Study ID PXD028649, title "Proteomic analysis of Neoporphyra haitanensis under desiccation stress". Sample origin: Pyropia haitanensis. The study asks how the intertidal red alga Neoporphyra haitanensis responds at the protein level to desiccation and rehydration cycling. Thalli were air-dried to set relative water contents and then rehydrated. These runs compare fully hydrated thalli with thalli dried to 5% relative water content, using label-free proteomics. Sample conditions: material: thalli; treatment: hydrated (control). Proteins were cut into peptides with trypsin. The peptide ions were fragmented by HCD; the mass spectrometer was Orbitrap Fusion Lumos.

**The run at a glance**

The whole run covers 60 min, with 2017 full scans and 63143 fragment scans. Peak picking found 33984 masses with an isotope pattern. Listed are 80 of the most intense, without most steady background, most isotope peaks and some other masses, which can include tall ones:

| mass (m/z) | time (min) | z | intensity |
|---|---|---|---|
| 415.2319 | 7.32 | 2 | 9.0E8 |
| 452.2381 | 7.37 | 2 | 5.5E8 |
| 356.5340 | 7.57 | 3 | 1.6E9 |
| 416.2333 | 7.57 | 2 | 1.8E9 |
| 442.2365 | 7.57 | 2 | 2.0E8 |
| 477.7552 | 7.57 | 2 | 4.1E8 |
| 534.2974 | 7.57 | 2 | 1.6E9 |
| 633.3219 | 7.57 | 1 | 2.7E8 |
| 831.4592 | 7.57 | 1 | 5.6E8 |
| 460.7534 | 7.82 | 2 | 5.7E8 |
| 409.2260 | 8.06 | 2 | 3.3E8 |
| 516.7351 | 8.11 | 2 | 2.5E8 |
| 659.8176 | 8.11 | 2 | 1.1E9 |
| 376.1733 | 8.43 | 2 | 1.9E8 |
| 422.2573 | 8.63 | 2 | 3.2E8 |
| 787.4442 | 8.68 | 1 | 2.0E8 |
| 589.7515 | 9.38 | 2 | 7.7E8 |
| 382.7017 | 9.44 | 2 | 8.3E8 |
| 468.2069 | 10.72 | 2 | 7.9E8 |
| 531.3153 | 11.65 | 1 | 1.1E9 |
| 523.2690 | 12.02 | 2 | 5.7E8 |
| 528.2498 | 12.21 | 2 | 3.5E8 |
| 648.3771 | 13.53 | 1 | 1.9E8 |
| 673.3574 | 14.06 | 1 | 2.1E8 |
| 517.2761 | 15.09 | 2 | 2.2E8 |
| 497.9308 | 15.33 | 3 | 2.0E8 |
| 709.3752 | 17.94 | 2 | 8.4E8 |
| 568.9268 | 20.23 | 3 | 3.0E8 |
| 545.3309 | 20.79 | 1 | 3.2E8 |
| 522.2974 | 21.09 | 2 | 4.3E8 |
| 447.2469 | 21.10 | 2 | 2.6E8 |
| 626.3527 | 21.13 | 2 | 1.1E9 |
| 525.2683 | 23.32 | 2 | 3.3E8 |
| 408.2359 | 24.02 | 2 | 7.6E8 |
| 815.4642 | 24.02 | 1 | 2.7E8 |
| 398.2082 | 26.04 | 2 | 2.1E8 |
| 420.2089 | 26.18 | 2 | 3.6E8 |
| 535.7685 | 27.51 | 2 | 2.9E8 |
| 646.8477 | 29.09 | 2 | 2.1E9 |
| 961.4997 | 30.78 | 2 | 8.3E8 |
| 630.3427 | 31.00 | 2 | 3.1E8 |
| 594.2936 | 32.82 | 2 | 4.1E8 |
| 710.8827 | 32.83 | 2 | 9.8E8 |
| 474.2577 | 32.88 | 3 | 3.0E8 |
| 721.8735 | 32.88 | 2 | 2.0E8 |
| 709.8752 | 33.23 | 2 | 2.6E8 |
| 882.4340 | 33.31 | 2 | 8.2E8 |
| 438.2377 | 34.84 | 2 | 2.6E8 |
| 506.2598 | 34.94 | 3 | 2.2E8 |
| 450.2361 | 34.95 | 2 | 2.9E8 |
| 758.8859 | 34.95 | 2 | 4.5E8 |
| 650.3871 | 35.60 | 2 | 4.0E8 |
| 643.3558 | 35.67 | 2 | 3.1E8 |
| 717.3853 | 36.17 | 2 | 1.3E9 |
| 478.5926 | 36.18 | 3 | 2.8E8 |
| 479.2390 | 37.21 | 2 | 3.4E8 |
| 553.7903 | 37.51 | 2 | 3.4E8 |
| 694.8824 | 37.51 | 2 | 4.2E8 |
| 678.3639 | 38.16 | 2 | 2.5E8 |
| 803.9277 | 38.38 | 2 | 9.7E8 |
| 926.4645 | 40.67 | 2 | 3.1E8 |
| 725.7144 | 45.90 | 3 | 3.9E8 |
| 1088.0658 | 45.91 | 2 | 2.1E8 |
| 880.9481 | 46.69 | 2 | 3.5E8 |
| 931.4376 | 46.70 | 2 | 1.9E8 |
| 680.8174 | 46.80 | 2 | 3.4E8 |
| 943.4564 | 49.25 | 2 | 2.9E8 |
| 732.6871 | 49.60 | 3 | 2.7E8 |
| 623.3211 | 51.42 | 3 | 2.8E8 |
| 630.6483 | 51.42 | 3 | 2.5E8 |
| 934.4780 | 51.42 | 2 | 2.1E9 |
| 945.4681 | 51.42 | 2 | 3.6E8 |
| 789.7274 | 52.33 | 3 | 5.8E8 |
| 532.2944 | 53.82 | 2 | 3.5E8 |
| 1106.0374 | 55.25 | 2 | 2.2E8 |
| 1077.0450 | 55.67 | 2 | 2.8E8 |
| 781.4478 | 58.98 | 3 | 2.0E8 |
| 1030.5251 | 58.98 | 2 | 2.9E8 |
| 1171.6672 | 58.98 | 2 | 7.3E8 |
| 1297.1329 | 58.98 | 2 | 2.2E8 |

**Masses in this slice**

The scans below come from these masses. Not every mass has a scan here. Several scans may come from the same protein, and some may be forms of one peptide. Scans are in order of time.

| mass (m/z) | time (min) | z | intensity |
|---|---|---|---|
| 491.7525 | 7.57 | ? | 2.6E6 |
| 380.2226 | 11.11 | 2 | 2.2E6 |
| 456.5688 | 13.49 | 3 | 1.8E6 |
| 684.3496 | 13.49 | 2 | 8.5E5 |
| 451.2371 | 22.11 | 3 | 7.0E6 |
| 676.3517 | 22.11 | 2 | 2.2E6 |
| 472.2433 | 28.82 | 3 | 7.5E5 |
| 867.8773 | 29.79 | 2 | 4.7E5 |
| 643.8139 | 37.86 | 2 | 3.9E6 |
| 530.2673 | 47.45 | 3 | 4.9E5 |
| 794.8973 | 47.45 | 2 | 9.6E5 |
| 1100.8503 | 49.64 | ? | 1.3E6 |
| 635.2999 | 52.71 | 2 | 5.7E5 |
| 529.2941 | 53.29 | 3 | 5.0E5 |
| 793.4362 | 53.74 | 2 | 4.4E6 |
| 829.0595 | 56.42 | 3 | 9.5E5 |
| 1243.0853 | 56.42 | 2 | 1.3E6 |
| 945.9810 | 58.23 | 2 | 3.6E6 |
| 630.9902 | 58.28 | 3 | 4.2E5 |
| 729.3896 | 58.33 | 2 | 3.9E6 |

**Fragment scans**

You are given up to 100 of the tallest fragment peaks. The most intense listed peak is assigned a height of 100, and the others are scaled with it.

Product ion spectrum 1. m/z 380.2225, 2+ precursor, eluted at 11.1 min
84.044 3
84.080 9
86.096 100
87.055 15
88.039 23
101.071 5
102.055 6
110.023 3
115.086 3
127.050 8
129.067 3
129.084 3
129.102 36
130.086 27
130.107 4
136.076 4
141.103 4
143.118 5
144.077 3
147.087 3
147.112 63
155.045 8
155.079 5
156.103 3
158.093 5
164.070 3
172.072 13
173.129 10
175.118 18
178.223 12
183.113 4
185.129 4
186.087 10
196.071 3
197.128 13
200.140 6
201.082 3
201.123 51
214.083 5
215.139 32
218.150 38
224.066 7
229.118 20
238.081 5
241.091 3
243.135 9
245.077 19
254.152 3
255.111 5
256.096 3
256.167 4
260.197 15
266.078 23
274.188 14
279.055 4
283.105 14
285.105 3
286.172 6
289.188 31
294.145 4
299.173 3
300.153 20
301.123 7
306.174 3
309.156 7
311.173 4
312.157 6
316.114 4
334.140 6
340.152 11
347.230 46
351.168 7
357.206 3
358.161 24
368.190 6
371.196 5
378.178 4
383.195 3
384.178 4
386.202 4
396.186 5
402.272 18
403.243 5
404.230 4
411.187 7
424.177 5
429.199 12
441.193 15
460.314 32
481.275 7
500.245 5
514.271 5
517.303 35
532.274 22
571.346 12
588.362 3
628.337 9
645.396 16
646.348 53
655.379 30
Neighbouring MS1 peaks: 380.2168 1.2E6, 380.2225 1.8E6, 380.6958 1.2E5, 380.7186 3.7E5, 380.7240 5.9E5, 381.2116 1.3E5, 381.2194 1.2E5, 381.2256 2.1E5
Sequence: NGQISIK (strong, 95%)
Source protein: Phycobiliprotein ApcE (apcE, M9PS01, Pyropia haitanensis)
Ions assigned:
m/z 86.096: imm(L/I)
m/z 147.112: y1
m/z 347.230: y3
m/z 129.102: y1-H2O
m/z 460.314: y4
m/z 130.086: y1-NH3
m/z 645.396: y6
m/z 260.197: y2
m/z 87.055: a1
m/z 283.105: b3-NH3
m/z 172.072: b2
m/z 571.346: y5-NH3
m/z 84.080: imm(K-NH3)
m/z 155.045: b2-NH3
m/z 286.172: y5-NH3^2
m/z 396.186: b4-NH3
m/z 101.071: imm(Q)
m/z 500.245: b5
m/z 130.107: y1-H2O iso1
m/z 386.202: int GQIS
m/z 144.077: a2
m/z 84.044: imm(Q-NH3)
m/z 588.362: y5
m/z 299.173: int GQI

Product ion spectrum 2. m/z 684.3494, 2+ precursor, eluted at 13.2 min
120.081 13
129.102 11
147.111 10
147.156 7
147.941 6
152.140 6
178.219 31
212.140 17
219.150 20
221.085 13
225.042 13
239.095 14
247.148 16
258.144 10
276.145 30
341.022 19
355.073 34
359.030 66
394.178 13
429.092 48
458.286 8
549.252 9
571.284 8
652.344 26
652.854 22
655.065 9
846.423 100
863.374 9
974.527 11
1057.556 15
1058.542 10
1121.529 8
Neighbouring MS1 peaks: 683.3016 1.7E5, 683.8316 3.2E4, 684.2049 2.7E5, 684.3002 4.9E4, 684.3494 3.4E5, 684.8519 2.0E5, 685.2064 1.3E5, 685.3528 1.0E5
Sequence: FVM(+15.99)KPSLSADEK (strong, 90%)
Source protein: Phycobiliprotein ApcE (apcE, M9PS01, Pyropia haitanensis)
Ions assigned:
m/z 846.423: y8
m/z 652.344: parent-CH4SO^2
m/z 219.150: a2
m/z 247.148: b2
m/z 1057.556: y10-CH4SO
m/z 120.081: imm(F)
m/z 394.178: b3
m/z 129.102: y1-H2O
m/z 974.527: y9
m/z 147.111: y1
m/z 258.144: y2-H2O
m/z 549.252: y5
m/z 1121.529: y10

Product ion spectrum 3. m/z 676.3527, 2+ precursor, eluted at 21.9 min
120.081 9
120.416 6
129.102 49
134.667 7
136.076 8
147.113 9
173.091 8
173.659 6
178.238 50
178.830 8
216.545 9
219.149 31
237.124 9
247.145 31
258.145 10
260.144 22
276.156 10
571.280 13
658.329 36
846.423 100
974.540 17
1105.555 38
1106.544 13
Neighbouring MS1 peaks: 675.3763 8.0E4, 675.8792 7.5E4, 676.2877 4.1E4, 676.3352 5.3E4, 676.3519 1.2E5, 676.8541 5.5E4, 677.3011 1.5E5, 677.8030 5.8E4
Against scan 2, this peptide measures about 15.99 Da lighter. Shared peaks include scan 2's b2, y1 and y8. Moved by the same mass: scan 2's y10 to 1105.555.
Sequence: FVMKPSLSADEK (strong, 90%)
Source protein: Phycobiliprotein ApcE (apcE, M9PS01, Pyropia haitanensis)
Ions assigned:
m/z 846.423: y8
m/z 129.102: y1-H2O
m/z 1105.555: y10
m/z 219.149: a2
m/z 247.145: b2
m/z 260.144: int MK
m/z 276.156: y2
m/z 258.145: y2-H2O
m/z 120.081: imm(F)
m/z 147.113: y1

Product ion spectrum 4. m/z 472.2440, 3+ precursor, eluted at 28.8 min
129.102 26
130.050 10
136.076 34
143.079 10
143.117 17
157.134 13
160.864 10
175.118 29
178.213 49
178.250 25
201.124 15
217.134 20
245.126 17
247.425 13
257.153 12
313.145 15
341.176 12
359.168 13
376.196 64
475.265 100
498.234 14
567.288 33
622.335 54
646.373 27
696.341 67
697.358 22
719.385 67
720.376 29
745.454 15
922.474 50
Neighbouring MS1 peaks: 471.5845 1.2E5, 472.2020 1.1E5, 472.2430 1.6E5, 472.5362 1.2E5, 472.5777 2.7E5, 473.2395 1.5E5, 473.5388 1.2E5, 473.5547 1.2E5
Sequence: KQFYEPFVNSR (very strong, 98%)
Source protein: Phycobiliprotein ApcE (apcE, M9PS01, Pyropia haitanensis)
Ions assigned:
m/z 475.265: y4
m/z 719.385: y6
m/z 696.341: b5
m/z 376.196: y3
m/z 622.335: y5
m/z 136.076: imm(Y)
m/z 567.288: b4
m/z 175.118: y1
m/z 245.126: y2-NH3
m/z 359.168: y3-NH3

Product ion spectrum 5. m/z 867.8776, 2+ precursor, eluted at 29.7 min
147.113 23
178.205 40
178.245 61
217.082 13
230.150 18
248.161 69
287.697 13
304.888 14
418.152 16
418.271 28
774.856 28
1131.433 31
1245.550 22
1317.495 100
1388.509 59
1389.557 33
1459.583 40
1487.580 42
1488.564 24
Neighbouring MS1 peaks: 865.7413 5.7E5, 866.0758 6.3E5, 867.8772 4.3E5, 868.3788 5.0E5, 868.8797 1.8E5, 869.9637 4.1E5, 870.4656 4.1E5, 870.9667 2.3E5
Sequence: ADSSENFENSVDAVTK with a sodium ion in place of a proton (+21.982 Da); the site is not settled (weak, 40%); else anything else (weak, 60%)
Source protein: Phycobiliprotein ApcE (apcE, M9PS01, Pyropia haitanensis), if the peptide is right
Ions assigned:
m/z 1317.495: b12
m/z 248.161: y2
m/z 1388.509: b13
m/z 1487.580: b14
m/z 418.271: y4
m/z 774.856: y14^2
m/z 147.113: y1
m/z 1245.550: y11
m/z 230.150: y2-H2O
m/z 217.082: int SE

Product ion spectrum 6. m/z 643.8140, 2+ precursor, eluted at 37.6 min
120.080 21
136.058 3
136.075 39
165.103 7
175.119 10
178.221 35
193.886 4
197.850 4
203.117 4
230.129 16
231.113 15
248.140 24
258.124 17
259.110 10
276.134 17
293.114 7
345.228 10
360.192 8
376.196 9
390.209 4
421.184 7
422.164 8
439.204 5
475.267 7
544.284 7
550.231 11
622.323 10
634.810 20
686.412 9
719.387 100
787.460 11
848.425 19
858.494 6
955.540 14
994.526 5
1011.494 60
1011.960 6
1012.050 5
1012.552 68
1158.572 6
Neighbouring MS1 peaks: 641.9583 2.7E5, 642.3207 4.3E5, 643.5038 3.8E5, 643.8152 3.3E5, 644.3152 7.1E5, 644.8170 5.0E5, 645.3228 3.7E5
Against scan 4, this peptide measures about 128.10 Da lighter. Recurring here: that scan's y1, y3, y4, y5 and y6.
Sequence: QFYEPFVNSR (very strong, 99%)
Source protein: Phycobiliprotein ApcE (apcE, M9PS01, Pyropia haitanensis)
Ions assigned:
m/z 719.387: y6
m/z 1011.494: y8
m/z 136.075: imm(Y)
m/z 248.140: a2
m/z 120.080: imm(F)
m/z 634.810: parent-H2O^2
m/z 848.425: y7
m/z 276.134: b2
m/z 258.124: b2-H2O
m/z 550.231: b4-H2O
m/z 622.323: y5
m/z 259.110: b2-NH3
m/z 175.119: y1
m/z 376.196: y3
m/z 360.192: y6^2
m/z 422.164: b3-NH3
m/z 421.184: b3-H2O
m/z 475.267: y4
m/z 293.114: int YE
m/z 1158.572: y9
m/z 439.204: b3

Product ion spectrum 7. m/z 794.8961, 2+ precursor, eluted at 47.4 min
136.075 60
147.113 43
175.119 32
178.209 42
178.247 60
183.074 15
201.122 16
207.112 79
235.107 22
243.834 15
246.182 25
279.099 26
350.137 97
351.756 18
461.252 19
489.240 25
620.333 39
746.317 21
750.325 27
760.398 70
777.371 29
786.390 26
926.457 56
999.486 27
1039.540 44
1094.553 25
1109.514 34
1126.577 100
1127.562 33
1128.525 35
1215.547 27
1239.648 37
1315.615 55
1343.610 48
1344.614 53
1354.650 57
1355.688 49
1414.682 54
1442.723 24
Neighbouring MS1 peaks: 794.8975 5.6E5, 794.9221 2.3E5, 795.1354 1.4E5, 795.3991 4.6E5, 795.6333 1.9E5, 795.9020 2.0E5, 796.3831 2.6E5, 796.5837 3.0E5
Sequence: AYDLSLSNLESQVK plus a sodium ion in place of a proton (+21.982 Da), site not determined (strong, 90%)
Source protein: Phycobiliprotein ApcE (apcE, M9PS01, Pyropia haitanensis)
Ions assigned:
m/z 1126.577: y10
m/z 350.137: b3
m/z 207.112: a2
m/z 136.075: imm(Y)
m/z 926.457: y8
m/z 1315.615: a12
m/z 1344.614: b12 iso1
m/z 1343.610: b12
m/z 1039.540: y9
m/z 147.113: y1
m/z 620.333: y11^2
m/z 1239.648: y11
m/z 1128.525: b10
m/z 1215.547: b11
m/z 279.099: int YD
m/z 786.390: parent-NH3^2
m/z 246.182: y2
m/z 235.107: b2
m/z 201.122: int LS

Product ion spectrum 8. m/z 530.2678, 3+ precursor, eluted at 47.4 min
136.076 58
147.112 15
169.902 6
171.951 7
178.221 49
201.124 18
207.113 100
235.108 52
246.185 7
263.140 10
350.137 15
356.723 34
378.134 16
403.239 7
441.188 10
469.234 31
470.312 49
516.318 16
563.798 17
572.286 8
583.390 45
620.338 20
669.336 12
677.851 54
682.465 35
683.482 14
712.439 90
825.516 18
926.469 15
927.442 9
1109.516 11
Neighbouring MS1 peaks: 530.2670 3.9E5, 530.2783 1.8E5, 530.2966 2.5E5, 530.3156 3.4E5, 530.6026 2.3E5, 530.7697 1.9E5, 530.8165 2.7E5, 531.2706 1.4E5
Sequence: AYDLSLSNLESQVK plus a sodium ion in place of a proton (+21.982 Da), site not determined (weak, 40%); else anything else (weak, 60%)
Source protein: Phycobiliprotein ApcE (apcE, M9PS01, Pyropia haitanensis), if the peptide is right
Ions assigned:
m/z 207.113: a2
m/z 136.076: imm(Y)
m/z 677.851: y12^2
m/z 235.108: b2
m/z 620.338: y11^2
m/z 201.124: int LS
m/z 563.798: y10^2
m/z 350.137: b3
m/z 926.469: y8
m/z 147.112: y1
m/z 669.336: y12-NH3^2
m/z 246.185: y2

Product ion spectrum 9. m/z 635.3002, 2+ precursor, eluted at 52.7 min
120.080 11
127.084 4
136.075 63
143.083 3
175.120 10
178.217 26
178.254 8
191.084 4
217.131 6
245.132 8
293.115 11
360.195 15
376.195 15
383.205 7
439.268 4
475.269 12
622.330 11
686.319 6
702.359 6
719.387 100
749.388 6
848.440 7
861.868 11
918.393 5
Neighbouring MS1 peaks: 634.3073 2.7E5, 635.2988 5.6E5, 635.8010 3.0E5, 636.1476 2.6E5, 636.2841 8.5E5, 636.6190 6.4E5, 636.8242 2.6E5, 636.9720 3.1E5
Against scan 6, the neutral mass is about 17.03 Da lighter. The peaks in common include scan 6's y1, y3, y4, y5, y6, y6^2 and y7.
Sequence: (-17.03)-QFYEPFVNSR (very strong, 99%)
Source protein: Phycobiliprotein ApcE (apcE, M9PS01, Pyropia haitanensis)
Ions assigned:
m/z 719.387: y6
m/z 136.075: imm(Y)
m/z 376.195: y3
m/z 360.195: y6^2
m/z 475.269: y4
m/z 622.330: y5
m/z 293.115: int YE
m/z 120.080: imm(F)
m/z 175.120: y1
m/z 848.440: y7
m/z 702.359: y6-NH3

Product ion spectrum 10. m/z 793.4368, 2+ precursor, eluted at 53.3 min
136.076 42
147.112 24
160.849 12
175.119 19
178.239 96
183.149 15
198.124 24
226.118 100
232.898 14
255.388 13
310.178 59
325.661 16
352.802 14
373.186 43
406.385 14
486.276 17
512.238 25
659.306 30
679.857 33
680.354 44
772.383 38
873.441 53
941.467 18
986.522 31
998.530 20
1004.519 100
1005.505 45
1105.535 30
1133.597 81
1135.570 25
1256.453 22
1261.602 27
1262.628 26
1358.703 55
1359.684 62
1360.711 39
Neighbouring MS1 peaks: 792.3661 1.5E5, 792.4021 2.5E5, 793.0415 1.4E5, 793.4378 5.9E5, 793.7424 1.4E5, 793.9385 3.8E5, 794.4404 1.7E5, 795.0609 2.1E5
Sequence: KVPQFITLFSDYK (very strong, 99%)
Source protein: Phycobiliprotein ApcE (apcE, M9PS01, Pyropia haitanensis)
Ions assigned:
m/z 1133.597: y9
m/z 310.178: y2
m/z 1358.703: y11
m/z 873.441: y7
m/z 680.354: y11^2 iso1
m/z 373.186: int PQF
m/z 136.076: imm(Y)
m/z 772.383: y6
m/z 679.857: y11^2
m/z 986.522: y8
m/z 659.306: y5
m/z 512.238: y4
m/z 147.112: y1
m/z 486.276: int PQFI

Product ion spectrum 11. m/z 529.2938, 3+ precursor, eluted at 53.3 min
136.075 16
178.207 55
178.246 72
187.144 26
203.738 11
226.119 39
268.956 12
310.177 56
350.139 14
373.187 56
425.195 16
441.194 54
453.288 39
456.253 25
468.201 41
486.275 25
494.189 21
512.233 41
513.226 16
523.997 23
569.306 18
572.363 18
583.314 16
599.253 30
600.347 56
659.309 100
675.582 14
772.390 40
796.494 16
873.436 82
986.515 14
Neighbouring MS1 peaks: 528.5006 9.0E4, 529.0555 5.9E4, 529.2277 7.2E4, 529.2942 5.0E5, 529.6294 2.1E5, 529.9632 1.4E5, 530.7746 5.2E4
The same neutral mass as scan 10, in a different charge state and at about the same time. Shared peaks include that scan's y2, y4, y5, y6, y7 and y8.
Sequence: KVPQFITLFSDYK (very strong, 99%)
Source protein: Phycobiliprotein ApcE (apcE, M9PS01, Pyropia haitanensis)
Ions assigned:
m/z 659.309: y5
m/z 873.436: y7
m/z 600.347: b5
m/z 310.177: y2
m/z 373.187: int PQF
m/z 512.233: y4
m/z 772.390: y6
m/z 226.119: int PQ
m/z 453.288: b4
m/z 486.275: int PQFI
m/z 583.314: b5-NH3
m/z 425.195: y3
m/z 136.075: imm(Y)
m/z 986.515: y8

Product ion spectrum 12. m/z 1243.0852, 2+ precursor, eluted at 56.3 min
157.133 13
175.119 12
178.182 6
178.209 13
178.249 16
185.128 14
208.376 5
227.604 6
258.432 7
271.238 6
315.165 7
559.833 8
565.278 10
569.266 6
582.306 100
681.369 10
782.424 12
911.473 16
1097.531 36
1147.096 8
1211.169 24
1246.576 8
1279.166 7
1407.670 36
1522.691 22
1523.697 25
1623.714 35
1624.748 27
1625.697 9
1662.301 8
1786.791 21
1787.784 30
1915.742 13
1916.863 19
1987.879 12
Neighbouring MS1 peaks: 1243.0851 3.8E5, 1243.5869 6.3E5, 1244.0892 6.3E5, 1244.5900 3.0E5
Sequence: AILNSAEYTDYFGEETVPYFR (very strong, 99%)
Source protein: Phycobiliprotein ApcE (apcE, M9PS01, Pyropia haitanensis)
Ions assigned:
m/z 582.306: y4
m/z 1407.670: y11
m/z 1097.531: y9
m/z 1623.714: y13
m/z 1787.784: b16-NH3
m/z 1523.697: y12 iso1
m/z 1522.691: y12
m/z 1786.791: y14
m/z 911.473: y7
m/z 185.128: b2
m/z 157.133: a2
m/z 782.424: y6
m/z 175.119: y1
m/z 681.369: y5
m/z 565.278: y4-NH3
m/z 315.165: int LNS

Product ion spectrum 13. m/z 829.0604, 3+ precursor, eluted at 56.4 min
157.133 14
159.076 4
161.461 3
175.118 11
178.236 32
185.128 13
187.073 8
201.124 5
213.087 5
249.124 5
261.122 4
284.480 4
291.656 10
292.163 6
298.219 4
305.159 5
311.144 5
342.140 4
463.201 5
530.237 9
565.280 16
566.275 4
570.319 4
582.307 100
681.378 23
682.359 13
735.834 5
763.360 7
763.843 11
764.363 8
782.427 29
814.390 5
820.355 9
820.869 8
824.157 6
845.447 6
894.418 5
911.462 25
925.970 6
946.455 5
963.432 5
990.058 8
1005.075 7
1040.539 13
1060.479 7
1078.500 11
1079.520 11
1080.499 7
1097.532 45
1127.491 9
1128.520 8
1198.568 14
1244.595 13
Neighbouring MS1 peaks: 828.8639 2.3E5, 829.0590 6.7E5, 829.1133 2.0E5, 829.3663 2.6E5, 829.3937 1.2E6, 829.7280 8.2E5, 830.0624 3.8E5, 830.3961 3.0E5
Same neutral mass as scan 12, in a different charge state and at about the same time. Recurring here: scan 12's b2, y1, y4, y5, y6, y7 and y9.
Sequence: AILNSAEYTDYFGEETVPYFR (very strong, 99%)
Source protein: Phycobiliprotein ApcE (apcE, M9PS01, Pyropia haitanensis)
Ions assigned:
m/z 582.307: y4
m/z 1097.532: y9
m/z 782.427: y6
m/z 911.462: y7
m/z 681.378: y5
m/z 565.280: y4-NH3
m/z 1198.568: y20-H2O^2
m/z 157.133: a2
m/z 1244.595: y10
m/z 185.128: b2
m/z 1079.520: y9-H2O
m/z 175.118: y1
m/z 1078.500: b10
m/z 291.656: y4^2
m/z 187.073: int GE
m/z 1080.499: y9-NH3
m/z 1060.479: b10-H2O
m/z 894.418: y7-NH3
m/z 305.159: y2-NH3
m/z 946.455: b9-NH3
m/z 201.124: int TV
m/z 261.122: int PY
m/z 570.319: b6
m/z 159.076: int SA

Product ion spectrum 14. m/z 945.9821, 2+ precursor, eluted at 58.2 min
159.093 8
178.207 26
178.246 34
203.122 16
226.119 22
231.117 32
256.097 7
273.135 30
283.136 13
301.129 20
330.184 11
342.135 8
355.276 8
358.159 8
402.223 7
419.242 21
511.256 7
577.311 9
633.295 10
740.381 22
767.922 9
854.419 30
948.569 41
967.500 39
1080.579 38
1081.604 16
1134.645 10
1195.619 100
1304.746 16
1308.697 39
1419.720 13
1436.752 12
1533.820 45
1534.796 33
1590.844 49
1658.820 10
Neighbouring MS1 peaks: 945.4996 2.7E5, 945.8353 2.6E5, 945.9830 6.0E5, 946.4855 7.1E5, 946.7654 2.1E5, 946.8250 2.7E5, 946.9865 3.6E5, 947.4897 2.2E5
Sequence: NWGPQIDLLNYSAPFR (very strong, 99%)
Source protein: Phycobiliprotein ApcE (apcE, M9PS01, Pyropia haitanensis)
Ions assigned:
m/z 1195.619: y10
m/z 1590.844: y14
m/z 1533.820: y13
m/z 967.500: y8
m/z 1308.697: y11
m/z 1080.579: y9
m/z 854.419: y7
m/z 273.135: a2
m/z 740.381: y6
m/z 226.119: int PQ
m/z 419.242: y3
m/z 301.129: b2
m/z 1419.720: y12-NH3
m/z 1436.752: y12
m/z 577.311: y5
m/z 159.093: imm(W)

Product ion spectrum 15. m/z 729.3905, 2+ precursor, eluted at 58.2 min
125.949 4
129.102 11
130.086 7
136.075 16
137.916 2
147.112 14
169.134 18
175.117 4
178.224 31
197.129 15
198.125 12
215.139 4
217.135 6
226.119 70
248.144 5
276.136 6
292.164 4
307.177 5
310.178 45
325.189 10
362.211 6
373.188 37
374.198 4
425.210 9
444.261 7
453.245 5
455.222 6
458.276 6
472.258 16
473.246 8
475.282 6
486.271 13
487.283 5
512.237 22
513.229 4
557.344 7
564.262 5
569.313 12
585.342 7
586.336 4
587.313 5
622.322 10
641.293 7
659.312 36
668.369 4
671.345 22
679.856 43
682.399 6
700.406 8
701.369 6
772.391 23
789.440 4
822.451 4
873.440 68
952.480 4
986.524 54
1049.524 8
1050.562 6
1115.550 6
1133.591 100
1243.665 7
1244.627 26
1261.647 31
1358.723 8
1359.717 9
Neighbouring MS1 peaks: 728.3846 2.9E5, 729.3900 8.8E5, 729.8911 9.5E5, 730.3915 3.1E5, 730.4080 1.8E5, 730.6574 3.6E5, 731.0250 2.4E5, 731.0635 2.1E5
Compared with scan 10, the neutral mass is about 128.09 Da lighter. The peaks in common include that scan's y2, y4, y5, y6, y7, y8, y9 and y11^2.
Sequence: VPQFITLFSDYK (very strong, 99%)
Source protein: Phycobiliprotein ApcE (apcE, M9PS01, Pyropia haitanensis)
Ions assigned:
m/z 1133.591: y9
m/z 226.119: int PQ
m/z 873.440: y7
m/z 986.524: y8
m/z 310.178: y2
m/z 679.856: y11^2
m/z 373.188: int PQF
m/z 659.312: y5
m/z 1261.647: y10
m/z 1244.627: y10-NH3
m/z 772.391: y6
m/z 512.237: y4
m/z 671.345: y11-NH3^2
m/z 169.134: a2
m/z 136.075: imm(Y)
m/z 472.258: b4
m/z 197.129: b2
m/z 147.112: y1
m/z 486.271: int PQFI
m/z 198.125: int PQ-CO
m/z 129.102: y1-H2O
m/z 622.322: y10-H2O^2
m/z 325.189: b3
m/z 425.210: y3
m/z 700.406: int PQFITL
m/z 130.086: y1-NH3
m/z 444.261: a4
m/z 585.342: b5
m/z 557.344: a5
m/z 641.293: y5-H2O
m/z 276.136: int QF
m/z 362.211: int FIT
m/z 307.177: b3-H2O
m/z 215.139: int IT

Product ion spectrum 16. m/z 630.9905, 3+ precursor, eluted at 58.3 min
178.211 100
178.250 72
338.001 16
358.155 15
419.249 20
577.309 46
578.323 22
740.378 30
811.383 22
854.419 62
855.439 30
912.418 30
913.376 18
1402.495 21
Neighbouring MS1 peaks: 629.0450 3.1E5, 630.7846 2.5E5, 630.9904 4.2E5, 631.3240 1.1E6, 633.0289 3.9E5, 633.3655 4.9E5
The same neutral mass as scan 14, at another charge and at about the same time. Shared peaks include scan 14's y3, y5, y6 and y7.
Sequence: NWGPQIDLLNYSAPFR (strong, 90%)
Source protein: Phycobiliprotein ApcE (apcE, M9PS01, Pyropia haitanensis)
Ions assigned:
m/z 854.419: y7
m/z 577.309: y5
m/z 740.378: y6
m/z 811.383: b7
m/z 419.249: y3
m/z 358.155: b3

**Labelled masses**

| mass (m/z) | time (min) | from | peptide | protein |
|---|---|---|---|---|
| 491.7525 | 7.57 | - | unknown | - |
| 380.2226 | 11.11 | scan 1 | NGQISIK | apcE |
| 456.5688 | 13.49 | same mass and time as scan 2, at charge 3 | FVM(+15.99)KPSLSADEK | apcE |
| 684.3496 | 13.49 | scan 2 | FVM(+15.99)KPSLSADEK | apcE |
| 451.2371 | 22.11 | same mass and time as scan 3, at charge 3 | FVMKPSLSADEK | apcE |
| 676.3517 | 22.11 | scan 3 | FVMKPSLSADEK | apcE |
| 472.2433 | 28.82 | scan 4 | KQFYEPFVNSR | apcE |
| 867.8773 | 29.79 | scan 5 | ADSSENFENSVDAVTK and a sodium ion in place of a proton (+21.982 Da), position not fixed by the fragments (only a guess) | apcE, if the peptide is right |
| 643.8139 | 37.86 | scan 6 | QFYEPFVNSR | apcE |
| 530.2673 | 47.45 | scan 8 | AYDLSLSNLESQVK + a sodium ion in place of a proton (+21.982 Da) (site open) (only a guess) | apcE, if the peptide is right |
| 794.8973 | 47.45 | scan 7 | AYDLSLSNLESQVK plus a sodium ion in place of a proton (+21.982 Da), site not determined | apcE |
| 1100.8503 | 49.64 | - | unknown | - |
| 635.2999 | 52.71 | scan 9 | (-17.03)-QFYEPFVNSR | apcE |
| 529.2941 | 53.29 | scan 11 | KVPQFITLFSDYK | apcE |
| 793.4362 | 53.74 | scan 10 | KVPQFITLFSDYK | apcE |
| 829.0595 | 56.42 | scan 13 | AILNSAEYTDYFGEETVPYFR | apcE |
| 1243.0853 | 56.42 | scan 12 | AILNSAEYTDYFGEETVPYFR | apcE |
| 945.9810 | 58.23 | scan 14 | NWGPQIDLLNYSAPFR | apcE |
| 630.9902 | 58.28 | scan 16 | NWGPQIDLLNYSAPFR | apcE |
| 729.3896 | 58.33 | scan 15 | VPQFITLFSDYK | apcE |

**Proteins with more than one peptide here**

- Scans 1, 2, 3, 4, 6, 7, 9, 10, 11, 12, 13, 14, 15 and 16: 9 peptides of Phycobiliprotein ApcE (apcE, M9PS01, Pyropia haitanensis). These scans cover residues 264-275, 294-314, 328-338, 376-396 and 407-435 of its 886 residues. Scans 5 and 8 may belong here too.